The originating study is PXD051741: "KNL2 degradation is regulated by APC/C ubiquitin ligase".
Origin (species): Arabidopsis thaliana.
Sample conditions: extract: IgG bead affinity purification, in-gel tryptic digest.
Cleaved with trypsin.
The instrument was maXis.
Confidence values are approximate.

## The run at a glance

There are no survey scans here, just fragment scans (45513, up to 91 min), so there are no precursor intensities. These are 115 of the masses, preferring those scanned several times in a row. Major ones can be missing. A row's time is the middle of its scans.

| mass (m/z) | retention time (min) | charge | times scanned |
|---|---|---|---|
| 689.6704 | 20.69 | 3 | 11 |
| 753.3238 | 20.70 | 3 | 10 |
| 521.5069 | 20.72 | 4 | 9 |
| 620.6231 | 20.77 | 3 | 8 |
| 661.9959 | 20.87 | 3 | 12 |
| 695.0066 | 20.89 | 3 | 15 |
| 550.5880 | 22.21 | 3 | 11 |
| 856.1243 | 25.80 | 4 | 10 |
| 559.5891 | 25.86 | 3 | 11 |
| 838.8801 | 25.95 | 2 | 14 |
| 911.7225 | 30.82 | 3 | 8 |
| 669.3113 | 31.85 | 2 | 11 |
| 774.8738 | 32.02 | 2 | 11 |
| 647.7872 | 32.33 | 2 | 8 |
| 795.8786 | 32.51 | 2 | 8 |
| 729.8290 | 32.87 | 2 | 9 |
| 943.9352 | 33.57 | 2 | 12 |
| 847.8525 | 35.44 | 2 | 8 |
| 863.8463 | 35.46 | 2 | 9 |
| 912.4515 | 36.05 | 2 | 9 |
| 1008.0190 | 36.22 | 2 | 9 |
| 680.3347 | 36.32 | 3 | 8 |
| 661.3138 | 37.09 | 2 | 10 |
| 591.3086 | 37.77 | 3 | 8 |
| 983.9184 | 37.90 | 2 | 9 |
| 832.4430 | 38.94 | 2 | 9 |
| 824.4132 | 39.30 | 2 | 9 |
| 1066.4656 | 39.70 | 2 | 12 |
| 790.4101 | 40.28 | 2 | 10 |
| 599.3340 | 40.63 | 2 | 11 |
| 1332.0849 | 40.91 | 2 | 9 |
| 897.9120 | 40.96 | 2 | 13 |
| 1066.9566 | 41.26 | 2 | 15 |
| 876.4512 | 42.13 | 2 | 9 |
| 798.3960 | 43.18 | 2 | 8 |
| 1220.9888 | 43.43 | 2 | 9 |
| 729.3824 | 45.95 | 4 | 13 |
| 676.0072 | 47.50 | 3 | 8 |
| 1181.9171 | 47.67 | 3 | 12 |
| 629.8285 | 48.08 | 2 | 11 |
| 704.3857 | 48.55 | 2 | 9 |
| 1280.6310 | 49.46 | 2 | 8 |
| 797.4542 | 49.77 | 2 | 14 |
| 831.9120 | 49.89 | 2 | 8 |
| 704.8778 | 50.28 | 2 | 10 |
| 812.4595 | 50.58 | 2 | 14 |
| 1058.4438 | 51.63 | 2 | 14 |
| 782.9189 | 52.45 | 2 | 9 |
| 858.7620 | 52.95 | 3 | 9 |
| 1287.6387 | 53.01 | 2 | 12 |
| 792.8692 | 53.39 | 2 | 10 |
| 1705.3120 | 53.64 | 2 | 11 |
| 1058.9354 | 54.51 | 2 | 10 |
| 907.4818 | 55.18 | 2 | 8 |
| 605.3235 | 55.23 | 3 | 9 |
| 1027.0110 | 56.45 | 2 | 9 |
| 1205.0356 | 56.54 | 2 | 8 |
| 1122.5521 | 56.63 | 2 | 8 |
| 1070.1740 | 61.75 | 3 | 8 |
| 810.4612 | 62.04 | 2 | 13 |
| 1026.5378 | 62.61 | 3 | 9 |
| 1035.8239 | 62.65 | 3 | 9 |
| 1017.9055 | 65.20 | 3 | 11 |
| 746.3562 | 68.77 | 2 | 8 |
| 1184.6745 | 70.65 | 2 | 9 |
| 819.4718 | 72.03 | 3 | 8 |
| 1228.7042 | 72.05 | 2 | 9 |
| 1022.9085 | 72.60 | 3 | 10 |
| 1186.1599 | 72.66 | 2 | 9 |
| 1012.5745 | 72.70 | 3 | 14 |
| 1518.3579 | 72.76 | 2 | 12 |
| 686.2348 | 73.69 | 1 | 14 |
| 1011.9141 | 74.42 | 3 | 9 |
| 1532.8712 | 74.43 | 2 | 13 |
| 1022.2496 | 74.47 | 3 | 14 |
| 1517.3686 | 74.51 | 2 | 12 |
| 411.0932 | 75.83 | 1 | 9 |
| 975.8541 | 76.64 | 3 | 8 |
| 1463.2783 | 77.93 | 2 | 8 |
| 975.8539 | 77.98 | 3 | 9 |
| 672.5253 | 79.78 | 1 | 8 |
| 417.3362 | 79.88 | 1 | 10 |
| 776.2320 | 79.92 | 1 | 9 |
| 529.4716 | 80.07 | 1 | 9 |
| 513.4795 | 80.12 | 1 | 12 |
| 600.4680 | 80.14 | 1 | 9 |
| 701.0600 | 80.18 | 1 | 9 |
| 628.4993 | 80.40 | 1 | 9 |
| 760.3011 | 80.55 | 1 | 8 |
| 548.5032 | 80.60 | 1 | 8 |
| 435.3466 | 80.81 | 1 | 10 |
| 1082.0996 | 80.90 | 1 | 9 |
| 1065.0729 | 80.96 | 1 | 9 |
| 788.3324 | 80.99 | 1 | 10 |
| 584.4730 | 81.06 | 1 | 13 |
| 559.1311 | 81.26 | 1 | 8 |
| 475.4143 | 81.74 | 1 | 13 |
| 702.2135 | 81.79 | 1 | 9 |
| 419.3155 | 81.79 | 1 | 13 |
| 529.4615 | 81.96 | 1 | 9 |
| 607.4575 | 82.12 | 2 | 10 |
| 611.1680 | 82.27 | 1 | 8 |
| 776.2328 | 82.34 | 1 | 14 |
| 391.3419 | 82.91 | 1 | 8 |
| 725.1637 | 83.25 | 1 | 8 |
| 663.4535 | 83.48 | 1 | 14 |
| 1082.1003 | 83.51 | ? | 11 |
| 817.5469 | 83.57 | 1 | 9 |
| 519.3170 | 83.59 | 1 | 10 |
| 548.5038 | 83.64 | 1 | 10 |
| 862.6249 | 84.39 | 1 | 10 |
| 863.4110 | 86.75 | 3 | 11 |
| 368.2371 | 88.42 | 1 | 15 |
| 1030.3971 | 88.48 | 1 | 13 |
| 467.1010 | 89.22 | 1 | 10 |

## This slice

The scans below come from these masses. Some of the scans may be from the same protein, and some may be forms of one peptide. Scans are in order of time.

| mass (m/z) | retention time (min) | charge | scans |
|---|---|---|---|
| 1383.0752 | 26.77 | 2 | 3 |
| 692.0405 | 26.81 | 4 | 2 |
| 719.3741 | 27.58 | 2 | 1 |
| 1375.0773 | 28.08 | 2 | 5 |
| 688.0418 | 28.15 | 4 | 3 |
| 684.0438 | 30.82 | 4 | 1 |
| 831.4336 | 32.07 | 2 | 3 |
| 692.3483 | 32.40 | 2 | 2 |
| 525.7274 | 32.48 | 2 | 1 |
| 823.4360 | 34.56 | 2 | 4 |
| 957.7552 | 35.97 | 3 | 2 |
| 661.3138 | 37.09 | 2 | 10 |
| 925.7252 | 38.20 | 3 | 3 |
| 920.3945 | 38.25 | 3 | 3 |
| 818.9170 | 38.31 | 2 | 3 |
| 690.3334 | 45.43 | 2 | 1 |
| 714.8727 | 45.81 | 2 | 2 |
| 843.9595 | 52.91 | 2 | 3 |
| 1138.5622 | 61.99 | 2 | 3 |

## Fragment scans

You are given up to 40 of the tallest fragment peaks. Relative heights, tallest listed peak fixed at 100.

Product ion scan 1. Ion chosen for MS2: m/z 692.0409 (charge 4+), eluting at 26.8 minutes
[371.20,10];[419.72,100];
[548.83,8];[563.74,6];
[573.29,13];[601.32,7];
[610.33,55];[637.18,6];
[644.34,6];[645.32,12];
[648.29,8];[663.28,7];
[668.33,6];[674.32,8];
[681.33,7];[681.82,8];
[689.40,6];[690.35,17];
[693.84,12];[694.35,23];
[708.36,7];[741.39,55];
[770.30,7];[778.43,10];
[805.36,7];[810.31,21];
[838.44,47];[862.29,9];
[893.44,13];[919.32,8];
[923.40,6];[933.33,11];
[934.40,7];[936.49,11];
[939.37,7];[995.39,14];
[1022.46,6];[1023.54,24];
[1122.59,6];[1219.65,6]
What it could be:
  M(ox)YQGAGGEAGGPGASGM(ox)DDDAPPASGGAGPK (60%)
Protein: Heat shock 70 kDa protein 1 (HSP70-1, P22953), if the peptide is right
Labelled peaks: y9^2 (371.20) | y10^2 (419.72) | y7 (573.29) | y8 (644.34) | y9 (741.39) | b8 (810.31) | y10 (838.44) | y22-NH3^2 (934.40) | b11 (995.39)

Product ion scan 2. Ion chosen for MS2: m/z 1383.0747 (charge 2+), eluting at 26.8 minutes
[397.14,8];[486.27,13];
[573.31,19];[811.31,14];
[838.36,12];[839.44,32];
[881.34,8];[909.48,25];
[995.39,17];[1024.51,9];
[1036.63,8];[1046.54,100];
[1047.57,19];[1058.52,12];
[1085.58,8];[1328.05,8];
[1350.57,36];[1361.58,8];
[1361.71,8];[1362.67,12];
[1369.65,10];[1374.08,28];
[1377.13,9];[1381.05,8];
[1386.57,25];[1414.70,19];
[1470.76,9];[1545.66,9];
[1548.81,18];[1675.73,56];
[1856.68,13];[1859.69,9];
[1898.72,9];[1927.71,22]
What it could be:
  M(ox)YQGAGGEAGGPGASGM(ox)DDDAPPASGGAGPK (90%)
Protein: Heat shock 70 kDa protein 1 (HSP70-1, P22953)
Labelled peaks: y6 (486.27) | y7 (573.31) | b9 (881.34) | y11 (909.48) | b11 (995.39) | y12 (1024.51) | p-H2O^2 (1374.08) | y17 (1545.66) | b20 (1856.68) | b21 (1927.71)

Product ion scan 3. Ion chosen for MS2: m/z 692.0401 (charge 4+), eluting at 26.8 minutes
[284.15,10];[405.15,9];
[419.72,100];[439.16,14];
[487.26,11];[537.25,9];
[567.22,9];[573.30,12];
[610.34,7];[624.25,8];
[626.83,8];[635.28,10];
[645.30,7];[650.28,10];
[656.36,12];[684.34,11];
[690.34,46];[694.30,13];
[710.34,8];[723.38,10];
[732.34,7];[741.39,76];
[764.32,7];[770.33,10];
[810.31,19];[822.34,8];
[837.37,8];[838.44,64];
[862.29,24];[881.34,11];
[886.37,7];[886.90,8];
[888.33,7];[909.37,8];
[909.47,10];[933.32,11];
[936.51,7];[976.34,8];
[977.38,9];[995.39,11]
The same neutral mass as scan 2, in a different charge state and at about the same time. The peaks in common include that scan's b9, b11, y7 and y11.
What it could be:
  M(ox)YQGAGGEAGGPGASGM(ox)DDDAPPASGGAGPK (90%)
Protein: Heat shock 70 kDa protein 1 (HSP70-1, P22953)
Labelled peaks: y10^2 (419.72) | b3 (439.16) | b5 (567.22) | y7 (573.30) | b6 (624.25) | y9-H2O (723.38) | y9 (741.39) | y17-H2O^2 (764.32) | b8 (810.31) | y10 (838.44) | b9 (881.34) | y11 (909.47) | b11-H2O (977.38) | b11 (995.39)

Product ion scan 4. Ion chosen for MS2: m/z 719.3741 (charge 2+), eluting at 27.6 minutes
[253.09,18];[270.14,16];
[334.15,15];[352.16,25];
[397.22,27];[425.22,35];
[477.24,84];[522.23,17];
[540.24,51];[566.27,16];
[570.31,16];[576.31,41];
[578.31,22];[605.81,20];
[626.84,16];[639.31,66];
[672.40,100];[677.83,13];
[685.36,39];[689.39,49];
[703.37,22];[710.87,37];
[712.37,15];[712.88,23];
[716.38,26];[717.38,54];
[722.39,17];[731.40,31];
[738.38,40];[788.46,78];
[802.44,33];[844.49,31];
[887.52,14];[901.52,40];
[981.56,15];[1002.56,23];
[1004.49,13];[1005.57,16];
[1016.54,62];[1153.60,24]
What it could be:
  INNDHLENVTLR (90%)
Protein: Homeobox-leucine zipper protein HDG6 (HDG6, Q9FVI6)
Labelled peaks: y10^2 (605.81) | p-NH3^2 (710.87) | y6 (731.40) | y7 (844.49) | y8 (981.56)

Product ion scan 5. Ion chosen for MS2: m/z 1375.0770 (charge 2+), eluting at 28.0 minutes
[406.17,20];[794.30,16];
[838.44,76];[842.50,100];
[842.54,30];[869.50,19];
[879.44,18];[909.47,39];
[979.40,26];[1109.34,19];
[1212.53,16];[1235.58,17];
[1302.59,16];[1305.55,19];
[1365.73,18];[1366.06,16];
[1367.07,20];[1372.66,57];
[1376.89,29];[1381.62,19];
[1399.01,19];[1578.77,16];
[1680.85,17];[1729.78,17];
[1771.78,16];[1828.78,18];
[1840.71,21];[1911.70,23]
Against scan 3, the neutral mass is about 15.99 Da lighter. The peaks in common include that scan's y10 and y11. Shifted by that mass: scan 3's b8 to 794.30, b11 to 979.40.
What it could be:
  MYQGAGGEAGGPGASGM(ox)DDDAPPASGGAGPK (55%)
  M(ox)YQGAGGEAGGPGASGMDDDAPPASGGAGPK (5%)
Protein: Heat shock 70 kDa protein 1 (HSP70-1, P22953), if the peptide is right
Labelled peaks (top candidate): b8 (794.30) | y10 (838.44) | y11 (909.47) | b11 (979.40) | p-H2O^2 (1366.06) | b20 (1840.71) | b21 (1911.70)

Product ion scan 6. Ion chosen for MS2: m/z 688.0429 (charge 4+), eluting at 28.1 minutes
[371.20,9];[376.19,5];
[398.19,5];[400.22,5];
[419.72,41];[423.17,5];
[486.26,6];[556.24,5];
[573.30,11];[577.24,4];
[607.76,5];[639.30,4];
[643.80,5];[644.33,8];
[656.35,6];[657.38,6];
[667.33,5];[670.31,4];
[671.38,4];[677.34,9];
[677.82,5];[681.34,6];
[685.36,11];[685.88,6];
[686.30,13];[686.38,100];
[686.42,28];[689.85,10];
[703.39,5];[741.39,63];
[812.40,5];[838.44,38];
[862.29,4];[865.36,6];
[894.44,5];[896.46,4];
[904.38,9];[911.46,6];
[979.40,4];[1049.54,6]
Relative to scan 3, the neutral mass is about 15.99 Da lighter. Recurring here: scan 3's y7, y9, y10 and y10^2. Moved by the same mass: that scan's b3 to 423.17, b9 to 865.36, b11 to 979.40.
What it could be:
  MYQGAGGEAGGPGASGM(ox)DDDAPPASGGAGPK (85%)
Protein: Heat shock 70 kDa protein 1 (HSP70-1, P22953)
Labelled peaks: y9^2 (371.20) | y10^2 (419.72) | b3 (423.17) | y6 (486.26) | y7 (573.30) | y8 (644.33) | y9 (741.39) | y10 (838.44) | b9 (865.36) | b11 (979.40)

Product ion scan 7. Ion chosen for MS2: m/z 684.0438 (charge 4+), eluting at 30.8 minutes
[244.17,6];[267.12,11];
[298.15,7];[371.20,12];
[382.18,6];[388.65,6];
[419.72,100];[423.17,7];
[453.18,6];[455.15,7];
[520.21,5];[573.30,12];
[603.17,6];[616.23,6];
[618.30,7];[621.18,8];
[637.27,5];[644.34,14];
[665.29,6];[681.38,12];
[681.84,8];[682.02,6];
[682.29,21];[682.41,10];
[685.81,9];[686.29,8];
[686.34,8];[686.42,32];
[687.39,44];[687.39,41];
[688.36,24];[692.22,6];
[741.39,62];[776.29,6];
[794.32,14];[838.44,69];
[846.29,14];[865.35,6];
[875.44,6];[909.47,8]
Against scan 6, the neutral mass is about 16.00 Da lighter. Shared peaks include that scan's b3, b9, y7, y8, y9, y9^2, y10 and y10^2.
What it could be:
  MYQGAGGEAGGPGASGMDDDAPPASGGAGPK (90%)
Protein: Heat shock 70 kDa protein 1 (HSP70-1, P22953)
Labelled peaks: y2 (244.17) | a2 (267.12) | y9^2 (371.20) | y10^2 (419.72) | b3 (423.17) | y7 (573.30) | y8 (644.34) | y9 (741.39) | b8 (794.32) | y10 (838.44) | b9 (865.35) | y11 (909.47)

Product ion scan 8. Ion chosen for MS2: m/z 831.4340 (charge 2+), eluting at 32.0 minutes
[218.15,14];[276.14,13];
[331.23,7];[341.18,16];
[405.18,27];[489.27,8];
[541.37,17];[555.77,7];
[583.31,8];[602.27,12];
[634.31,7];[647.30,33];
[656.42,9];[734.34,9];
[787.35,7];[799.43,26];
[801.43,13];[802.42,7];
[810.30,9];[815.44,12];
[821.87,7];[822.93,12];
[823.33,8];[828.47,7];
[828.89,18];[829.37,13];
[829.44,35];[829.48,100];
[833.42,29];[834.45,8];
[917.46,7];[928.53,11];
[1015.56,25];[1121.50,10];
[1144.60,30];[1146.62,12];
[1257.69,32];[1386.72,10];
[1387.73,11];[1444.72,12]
What it could be:
  M(ox)KELESIC(cam)NPIIAK (99%)
Protein: Heat shock 70 kDa protein 1 (HSP70-1, P22953) (or a close relative)
Labelled peaks: y2 (218.15) | b2 (276.14) | y3 (331.23) | b3-CH4SO (341.18) | b3 (405.18) | y5 (541.37) | b5-CH4SO (583.31) | b5 (647.30) | b6 (734.34) | p-CH4SO^2 (799.43) | y7 (815.44) | p-NH3^2 (822.93) | y8 (928.53) | y9 (1015.56) | b9 (1121.50) | y10 (1144.60) | y11 (1257.69) | y12 (1386.72) | y12 M+1 (1387.73) | b12 (1444.72)

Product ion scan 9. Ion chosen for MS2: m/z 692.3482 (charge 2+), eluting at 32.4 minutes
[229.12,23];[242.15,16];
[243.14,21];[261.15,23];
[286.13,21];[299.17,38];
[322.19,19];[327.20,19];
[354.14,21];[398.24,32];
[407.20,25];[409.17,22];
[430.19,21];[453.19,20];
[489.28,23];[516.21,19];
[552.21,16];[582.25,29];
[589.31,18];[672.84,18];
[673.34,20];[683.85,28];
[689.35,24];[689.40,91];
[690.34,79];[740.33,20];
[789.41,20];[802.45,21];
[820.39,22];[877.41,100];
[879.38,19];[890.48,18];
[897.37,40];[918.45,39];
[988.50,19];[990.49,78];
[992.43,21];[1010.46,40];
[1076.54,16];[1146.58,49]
What it could be:
  EVSHEWELINK (99%)
Protein: Heat shock protein 90-1 (HSP90-1, P27323)
Labelled peaks: b2 (229.12) | y2 (261.15) | internal SHE (354.14) | b5 (582.25) | y6 (802.45) | b7 (897.37) | b8 (1010.46)

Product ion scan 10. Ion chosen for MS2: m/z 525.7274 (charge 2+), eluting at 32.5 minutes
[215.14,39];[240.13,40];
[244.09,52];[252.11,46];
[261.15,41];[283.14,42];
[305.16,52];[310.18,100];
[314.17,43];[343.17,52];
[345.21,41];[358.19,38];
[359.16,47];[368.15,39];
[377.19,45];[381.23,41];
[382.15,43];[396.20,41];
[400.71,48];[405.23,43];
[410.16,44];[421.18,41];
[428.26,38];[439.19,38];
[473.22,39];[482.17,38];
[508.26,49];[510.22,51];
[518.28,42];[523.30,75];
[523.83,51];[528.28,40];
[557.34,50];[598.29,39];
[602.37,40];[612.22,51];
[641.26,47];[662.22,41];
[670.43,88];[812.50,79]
What it could be: no peptide assigned

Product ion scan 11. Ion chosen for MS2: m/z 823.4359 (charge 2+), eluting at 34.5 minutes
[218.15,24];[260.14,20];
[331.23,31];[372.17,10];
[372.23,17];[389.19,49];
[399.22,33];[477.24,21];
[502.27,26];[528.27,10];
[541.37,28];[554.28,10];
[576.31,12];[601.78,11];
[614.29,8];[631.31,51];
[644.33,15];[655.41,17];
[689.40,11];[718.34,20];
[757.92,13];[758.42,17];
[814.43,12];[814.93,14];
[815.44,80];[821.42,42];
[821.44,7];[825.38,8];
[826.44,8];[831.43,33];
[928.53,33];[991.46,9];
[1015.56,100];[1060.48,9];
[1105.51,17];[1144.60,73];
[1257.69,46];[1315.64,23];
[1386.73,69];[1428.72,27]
Compared with scan 8, the neutral mass is about 16.00 Da lighter. Shared peaks include scan 8's y3, y5, y7, y8, y9, y10, y11 and y12. Shifted by that mass: that scan's b2 to 260.14, b3 to 389.19, b5 to 631.31, b6 to 718.34, b9 to 1105.51.
What it could be:
  MKELESIC(cam)NPIIAK (99%)
Protein: Heat shock 70 kDa protein 1 (HSP70-1, P22953) (or a close relative)
Labelled peaks: y2 (218.15) | b2 (260.14) | y3 (331.23) | b3 (389.19) | b4 (502.27) | y5 (541.37) | b10^2 (601.78) | b5-NH3 (614.29) | b5 (631.31) | y6 (655.41) | b6 (718.34) | y13^2 (757.92) | y13^2 M+1 (758.42) | p-H2O^2 (814.43) | p-H2O^2 M+1 (814.93) | y7 (815.44) | b7 (831.43) | y8 (928.53) | b8 (991.46) | y9 (1015.56) | b9 (1105.51) | y10 (1144.60) | y11 (1257.69) | b11 (1315.64) | y12 (1386.73) | b12 (1428.72)

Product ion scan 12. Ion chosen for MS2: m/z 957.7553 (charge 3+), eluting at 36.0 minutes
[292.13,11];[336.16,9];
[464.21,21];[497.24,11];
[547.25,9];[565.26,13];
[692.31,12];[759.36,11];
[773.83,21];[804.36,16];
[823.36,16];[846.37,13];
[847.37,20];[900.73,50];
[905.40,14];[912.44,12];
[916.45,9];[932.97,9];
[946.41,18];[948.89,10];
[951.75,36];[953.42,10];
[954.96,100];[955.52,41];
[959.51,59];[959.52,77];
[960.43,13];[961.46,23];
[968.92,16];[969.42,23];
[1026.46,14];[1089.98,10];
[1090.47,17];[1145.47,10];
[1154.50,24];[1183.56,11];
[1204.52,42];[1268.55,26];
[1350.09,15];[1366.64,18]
What it could be:
  TAYQTQELENFYM(ox)ENPHPTEEQR (99%)
Protein: Homeobox-leucine zipper protein HDG6 (HDG6, Q9FVI6)
Labelled peaks: b3 (336.16) | b4 (464.21) | y8^2 (497.24) | b5-H2O (547.25) | b5 (565.26) | y11^2 (692.31) | y6 (759.36) | y12^2 (773.83) | b7-H2O (804.36) | y13^2 (847.37) | p-H2O^3 (951.75) | y15^2 (968.92) | y15^2 M+1 (969.42) | y17^2 (1089.98) | y9-NH3 (1090.47) | y19^2 (1204.52) | y20^2 (1268.55) | y21^2 (1350.09)

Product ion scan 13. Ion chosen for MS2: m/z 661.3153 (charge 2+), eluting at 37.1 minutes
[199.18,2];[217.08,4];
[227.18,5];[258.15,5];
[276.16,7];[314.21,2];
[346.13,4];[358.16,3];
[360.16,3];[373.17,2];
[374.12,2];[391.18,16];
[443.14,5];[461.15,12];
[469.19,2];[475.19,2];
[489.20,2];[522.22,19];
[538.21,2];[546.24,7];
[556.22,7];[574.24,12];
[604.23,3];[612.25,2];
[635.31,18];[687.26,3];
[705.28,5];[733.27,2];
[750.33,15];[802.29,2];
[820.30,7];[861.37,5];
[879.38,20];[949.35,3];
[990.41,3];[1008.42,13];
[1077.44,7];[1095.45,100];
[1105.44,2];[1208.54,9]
What it could be: not identified

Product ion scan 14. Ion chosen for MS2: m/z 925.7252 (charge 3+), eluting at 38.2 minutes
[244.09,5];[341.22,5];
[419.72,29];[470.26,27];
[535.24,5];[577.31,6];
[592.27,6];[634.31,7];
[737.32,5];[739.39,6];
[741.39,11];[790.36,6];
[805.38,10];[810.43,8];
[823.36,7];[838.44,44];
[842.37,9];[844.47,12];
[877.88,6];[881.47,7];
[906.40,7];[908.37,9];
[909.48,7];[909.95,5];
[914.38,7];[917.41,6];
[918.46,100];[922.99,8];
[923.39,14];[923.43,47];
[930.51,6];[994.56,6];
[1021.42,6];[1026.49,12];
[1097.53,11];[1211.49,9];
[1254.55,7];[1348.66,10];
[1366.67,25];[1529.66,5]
What it could be: no confident match

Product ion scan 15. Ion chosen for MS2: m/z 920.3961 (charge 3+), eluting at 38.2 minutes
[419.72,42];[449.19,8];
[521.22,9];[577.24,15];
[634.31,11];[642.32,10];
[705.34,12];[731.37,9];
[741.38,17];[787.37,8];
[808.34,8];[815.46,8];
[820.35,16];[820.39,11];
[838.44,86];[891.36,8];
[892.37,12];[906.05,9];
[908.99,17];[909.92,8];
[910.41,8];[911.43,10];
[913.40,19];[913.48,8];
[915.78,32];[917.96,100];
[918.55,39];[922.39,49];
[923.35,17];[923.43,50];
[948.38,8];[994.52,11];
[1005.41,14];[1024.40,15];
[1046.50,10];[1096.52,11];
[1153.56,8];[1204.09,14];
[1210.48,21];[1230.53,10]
What it could be:
  (+26)-MYQGAGGEAGGPGASGMDDDAPPASGGAGPK (40%)
Protein: Heat shock 70 kDa protein 1 (HSP70-1, P22953), if the peptide is right
Labelled peaks: y10^2 (419.72) | b3 (449.19) | b5 (577.24) | y9 (741.38) | y19-H2O^2 (820.35) | y10 (838.44) | b9 (891.36) | b10 (948.38) | b11 (1005.41) | b14 (1230.53)

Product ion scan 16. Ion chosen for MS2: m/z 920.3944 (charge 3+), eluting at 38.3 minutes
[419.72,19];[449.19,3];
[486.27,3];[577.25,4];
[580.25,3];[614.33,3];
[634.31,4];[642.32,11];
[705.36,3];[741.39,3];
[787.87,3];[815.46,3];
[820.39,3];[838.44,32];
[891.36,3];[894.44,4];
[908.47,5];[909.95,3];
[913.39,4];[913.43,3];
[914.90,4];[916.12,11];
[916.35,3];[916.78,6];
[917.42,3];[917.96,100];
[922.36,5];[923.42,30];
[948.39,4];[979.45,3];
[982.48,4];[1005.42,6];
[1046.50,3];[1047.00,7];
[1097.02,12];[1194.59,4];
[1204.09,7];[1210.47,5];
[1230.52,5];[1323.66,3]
What it could be:
  (+26)-MYQGAGGEAGGPGASGMDDDAPPASGGAGPK (40%)
Protein: Heat shock 70 kDa protein 1 (HSP70-1, P22953), if the peptide is right
Labelled peaks: y10^2 (419.72) | b3 (449.19) | y6 (486.27) | b5 (577.25) | y9 (741.39) | y10 (838.44) | b9 (891.36) | b10 (948.39) | b11 (1005.42) | b14 (1230.52)

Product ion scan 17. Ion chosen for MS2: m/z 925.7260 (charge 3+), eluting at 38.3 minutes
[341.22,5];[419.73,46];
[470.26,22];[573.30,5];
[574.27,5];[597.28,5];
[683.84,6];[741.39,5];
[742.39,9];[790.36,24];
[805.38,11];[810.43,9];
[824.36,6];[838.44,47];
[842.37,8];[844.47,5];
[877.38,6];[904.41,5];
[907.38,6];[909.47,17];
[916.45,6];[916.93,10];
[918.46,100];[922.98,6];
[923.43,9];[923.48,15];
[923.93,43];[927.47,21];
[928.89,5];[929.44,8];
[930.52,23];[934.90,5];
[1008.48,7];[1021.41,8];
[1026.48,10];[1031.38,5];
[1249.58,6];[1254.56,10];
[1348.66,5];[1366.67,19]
What it could be:
  (ac)-MYQGAGGEAGGPGASGMDDDAPPASGGAGPK (30%)
Protein: Heat shock 70 kDa protein 1 (HSP70-1, P22953), if the peptide is right
Labelled peaks: y10^2 (419.73) | y7 (573.30) | y9 (741.39) | y10 (838.44) | y11 (909.47) | y22^2 (934.90) | b11 (1021.41) | y14 (1254.56)

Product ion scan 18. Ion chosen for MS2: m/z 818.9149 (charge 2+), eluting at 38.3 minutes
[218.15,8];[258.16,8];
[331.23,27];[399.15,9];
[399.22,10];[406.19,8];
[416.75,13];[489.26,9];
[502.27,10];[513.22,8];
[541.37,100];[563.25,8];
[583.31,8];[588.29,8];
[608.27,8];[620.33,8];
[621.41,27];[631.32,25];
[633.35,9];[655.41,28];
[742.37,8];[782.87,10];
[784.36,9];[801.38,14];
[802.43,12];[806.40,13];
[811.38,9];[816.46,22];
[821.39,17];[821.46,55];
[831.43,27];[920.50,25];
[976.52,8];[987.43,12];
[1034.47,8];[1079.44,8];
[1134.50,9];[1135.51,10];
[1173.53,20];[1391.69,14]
Against scan 11, this peptide measures about 9.04 Da lighter. Recurring here: that scan's b4, b5, b7, y2, y3, y5 and y6. Shifted by that mass: scan 11's y7 to 806.40.
What it could be:
  MKELESIC(triox)NPIIAK (90%)
Protein: Heat shock 70 kDa protein 1 (HSP70-1, P22953) (or a close relative)
Labelled peaks: y2 (218.15) | y3 (331.23) | b4 (502.27) | y5 (541.37) | b5 (631.32) | y6 (655.41) | y7 (806.40) | b7 (831.43) | b9-NH3 (1079.44)

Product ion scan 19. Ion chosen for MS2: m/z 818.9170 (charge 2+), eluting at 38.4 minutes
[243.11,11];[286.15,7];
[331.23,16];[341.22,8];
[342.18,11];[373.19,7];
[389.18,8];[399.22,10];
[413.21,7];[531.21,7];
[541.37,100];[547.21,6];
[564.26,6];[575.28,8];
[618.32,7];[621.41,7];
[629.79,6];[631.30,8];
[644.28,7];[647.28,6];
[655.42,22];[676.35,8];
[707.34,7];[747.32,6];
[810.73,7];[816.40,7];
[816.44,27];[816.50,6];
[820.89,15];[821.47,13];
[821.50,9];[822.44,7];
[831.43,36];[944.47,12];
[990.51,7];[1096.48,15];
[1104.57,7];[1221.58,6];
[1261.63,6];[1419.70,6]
The same precursor as scan 18 and at about the same time. Shared peaks include that scan's b5, b7, y3, y5 and y6.
What it could be:
  MKELESIC(triox)NPIIAK (90%)
Protein: Heat shock 70 kDa protein 1 (HSP70-1, P22953) (or a close relative)
Labelled peaks: y3 (331.23) | b3 (389.18) | y5 (541.37) | b5 (631.30) | y6 (655.42) | b7 (831.43) | b9 (1096.48) | b12 (1419.70)

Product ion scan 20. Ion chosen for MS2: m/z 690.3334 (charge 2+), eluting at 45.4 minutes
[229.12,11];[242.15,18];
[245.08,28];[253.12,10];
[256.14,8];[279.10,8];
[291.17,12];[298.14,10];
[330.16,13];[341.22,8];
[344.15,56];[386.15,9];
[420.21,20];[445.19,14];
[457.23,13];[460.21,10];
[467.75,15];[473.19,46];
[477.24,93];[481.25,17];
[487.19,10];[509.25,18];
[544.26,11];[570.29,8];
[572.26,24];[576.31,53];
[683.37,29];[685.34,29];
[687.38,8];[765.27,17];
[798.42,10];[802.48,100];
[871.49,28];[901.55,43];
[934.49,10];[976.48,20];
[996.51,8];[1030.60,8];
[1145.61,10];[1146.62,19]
What it could be:
  IQVENVAQNMSF (80%)
Protein: Homeobox-leucine zipper protein HDG6 (HDG6, Q9FVI6), if the peptide is right
Labelled peaks: b2 (242.15) | y2 (253.12) | b3 (341.22) | b6 (683.37) | b9 (996.51)

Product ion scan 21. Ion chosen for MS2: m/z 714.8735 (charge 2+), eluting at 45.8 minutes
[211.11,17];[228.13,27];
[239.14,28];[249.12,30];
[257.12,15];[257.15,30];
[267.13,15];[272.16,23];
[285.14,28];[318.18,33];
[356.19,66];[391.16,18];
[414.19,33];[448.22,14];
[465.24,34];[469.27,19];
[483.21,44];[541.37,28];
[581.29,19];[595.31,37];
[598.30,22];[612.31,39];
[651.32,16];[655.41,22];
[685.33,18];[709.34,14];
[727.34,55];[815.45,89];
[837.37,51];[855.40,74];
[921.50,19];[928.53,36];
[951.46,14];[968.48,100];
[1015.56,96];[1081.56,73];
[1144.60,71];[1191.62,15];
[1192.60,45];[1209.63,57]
Compared with scan 11, the neutral mass is about 217.12 Da lighter. Recurring here: scan 11's y5, y6, y7, y8, y9 and y10. Moved by the same mass: that scan's b4 to 285.14 (b2 here), b5 to 414.19 (b3 here).
What it could be:
  (ac)-ELESIC(cam)NPIIAK (70%)
Protein: Heat shock 70 kDa protein 1 (HSP70-1, P22953) (or a close relative), if the peptide is right
Labelled peaks: a2 (257.15) | b2-H2O (267.13) | b2 (285.14) | b3 (414.19) | b4-H2O (483.21) | y5 (541.37) | y6 (655.41) | y7 (815.45) | y8 (928.53) | y9 (1015.56) | y10 (1144.60)

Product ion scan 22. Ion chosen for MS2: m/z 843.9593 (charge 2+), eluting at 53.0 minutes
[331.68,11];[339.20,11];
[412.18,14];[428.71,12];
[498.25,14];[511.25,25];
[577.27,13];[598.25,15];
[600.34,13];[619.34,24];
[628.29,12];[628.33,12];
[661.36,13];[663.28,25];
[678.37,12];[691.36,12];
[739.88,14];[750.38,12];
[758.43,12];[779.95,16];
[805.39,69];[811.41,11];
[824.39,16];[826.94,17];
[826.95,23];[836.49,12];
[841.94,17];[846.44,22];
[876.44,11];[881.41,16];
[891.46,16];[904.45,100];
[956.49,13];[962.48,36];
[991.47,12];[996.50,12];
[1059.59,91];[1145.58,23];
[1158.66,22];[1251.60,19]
What it could be:
  TVGDGVVPLVMPFVEK (90%)
Protein: Importin N-terminal domain-containing protein (AXX17_At3g08530, A0A178VBV4)
Labelled peaks: b5-H2O (412.18) | b6-H2O (511.25) | a7 (600.34) | y5 (619.34) | b7 (628.33) | y6 (750.38) | y9 (1059.59) | y10 (1158.66)

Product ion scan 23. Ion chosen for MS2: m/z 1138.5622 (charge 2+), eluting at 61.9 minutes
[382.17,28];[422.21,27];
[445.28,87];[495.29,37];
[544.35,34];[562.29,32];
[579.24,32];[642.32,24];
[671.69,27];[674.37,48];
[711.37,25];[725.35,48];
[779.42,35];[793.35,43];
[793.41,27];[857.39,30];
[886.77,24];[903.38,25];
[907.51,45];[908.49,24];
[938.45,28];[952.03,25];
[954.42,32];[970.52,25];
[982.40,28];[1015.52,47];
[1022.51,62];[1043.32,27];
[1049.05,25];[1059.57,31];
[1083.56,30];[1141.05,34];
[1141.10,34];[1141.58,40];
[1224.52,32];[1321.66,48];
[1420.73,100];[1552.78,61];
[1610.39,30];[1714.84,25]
What it could be:
  GYEVLYMVDAIDEYAVGQLK (90%)
Protein: Heat shock protein 90-1 (HSP90-1, P27323)
Labelled peaks: y4 (445.28) | y5 (544.35) | b5 (562.29) | b6 (725.35) | y9 (1022.51) | y12 (1321.66) | y13 (1420.73) | y15 (1714.84)

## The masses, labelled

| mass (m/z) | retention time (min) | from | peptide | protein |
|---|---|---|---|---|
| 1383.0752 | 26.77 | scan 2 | M(ox)YQGAGGEAGGPGASGM(ox)DDDAPPASGGAGPK | HSP70-1 |
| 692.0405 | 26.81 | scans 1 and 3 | M(ox)YQGAGGEAGGPGASGM(ox)DDDAPPASGGAGPK | HSP70-1 |
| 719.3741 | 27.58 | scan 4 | INNDHLENVTLR | HDG6 |
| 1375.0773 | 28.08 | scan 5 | MYQGAGGEAGGPGASGM(ox)DDDAPPASGGAGPK (uncertain) | HSP70-1, if the peptide is right |
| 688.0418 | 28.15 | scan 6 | MYQGAGGEAGGPGASGM(ox)DDDAPPASGGAGPK | HSP70-1 |
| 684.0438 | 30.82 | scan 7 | MYQGAGGEAGGPGASGMDDDAPPASGGAGPK | HSP70-1 |
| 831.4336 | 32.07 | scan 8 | M(ox)KELESIC(cam)NPIIAK | HSP70-1 (or a close relative) |
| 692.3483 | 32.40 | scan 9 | EVSHEWELINK | HSP90-1 |
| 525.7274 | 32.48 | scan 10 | no label | - |
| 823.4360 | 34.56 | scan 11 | MKELESIC(cam)NPIIAK | HSP70-1 (or a close relative) |
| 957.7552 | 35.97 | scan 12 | TAYQTQELENFYM(ox)ENPHPTEEQR | HDG6 |
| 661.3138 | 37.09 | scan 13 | no label | - |
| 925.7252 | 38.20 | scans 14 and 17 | (ac)-MYQGAGGEAGGPGASGMDDDAPPASGGAGPK (only a guess) | HSP70-1, if the peptide is right |
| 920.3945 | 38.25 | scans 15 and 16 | (+26)-MYQGAGGEAGGPGASGMDDDAPPASGGAGPK (only a guess) | HSP70-1, if the peptide is right |
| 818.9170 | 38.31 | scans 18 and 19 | MKELESIC(triox)NPIIAK | HSP70-1 (or a close relative) |
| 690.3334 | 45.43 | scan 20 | IQVENVAQNMSF (uncertain) | HDG6, if the peptide is right |
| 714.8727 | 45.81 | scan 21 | (ac)-ELESIC(cam)NPIIAK (uncertain) | HSP70-1 (or a close relative), if the peptide is right |
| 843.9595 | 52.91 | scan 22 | TVGDGVVPLVMPFVEK | Importin N-terminal domain-containing protein (A0A178VBV4) |
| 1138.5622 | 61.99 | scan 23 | GYEVLYMVDAIDEYAVGQLK | HSP90-1 |

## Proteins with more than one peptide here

- Scans 2, 3, 6, 7, 8, 11, 18 and 19: 2 peptides of Heat shock 70 kDa protein 1 (HSP70-1, P22953). These scans cover residues 602-646 of its 651 residues. 1 of the peptides could also come from a close relative. Scans 1, 5, 15, 16, 17 and 21 may belong here too.
- Scans 4 and 12: 2 peptides of Homeobox-leucine zipper protein HDG6 (HDG6, Q9FVI6). These scans cover residues 48-70 and 97-108 of its 686 residues. Scan 20 may belong here too.
- Scans 9 and 23: 2 peptides of Heat shock protein 90-1 (HSP90-1, P27323). These scans cover residues 254-264 and 487-506 of its 700 residues.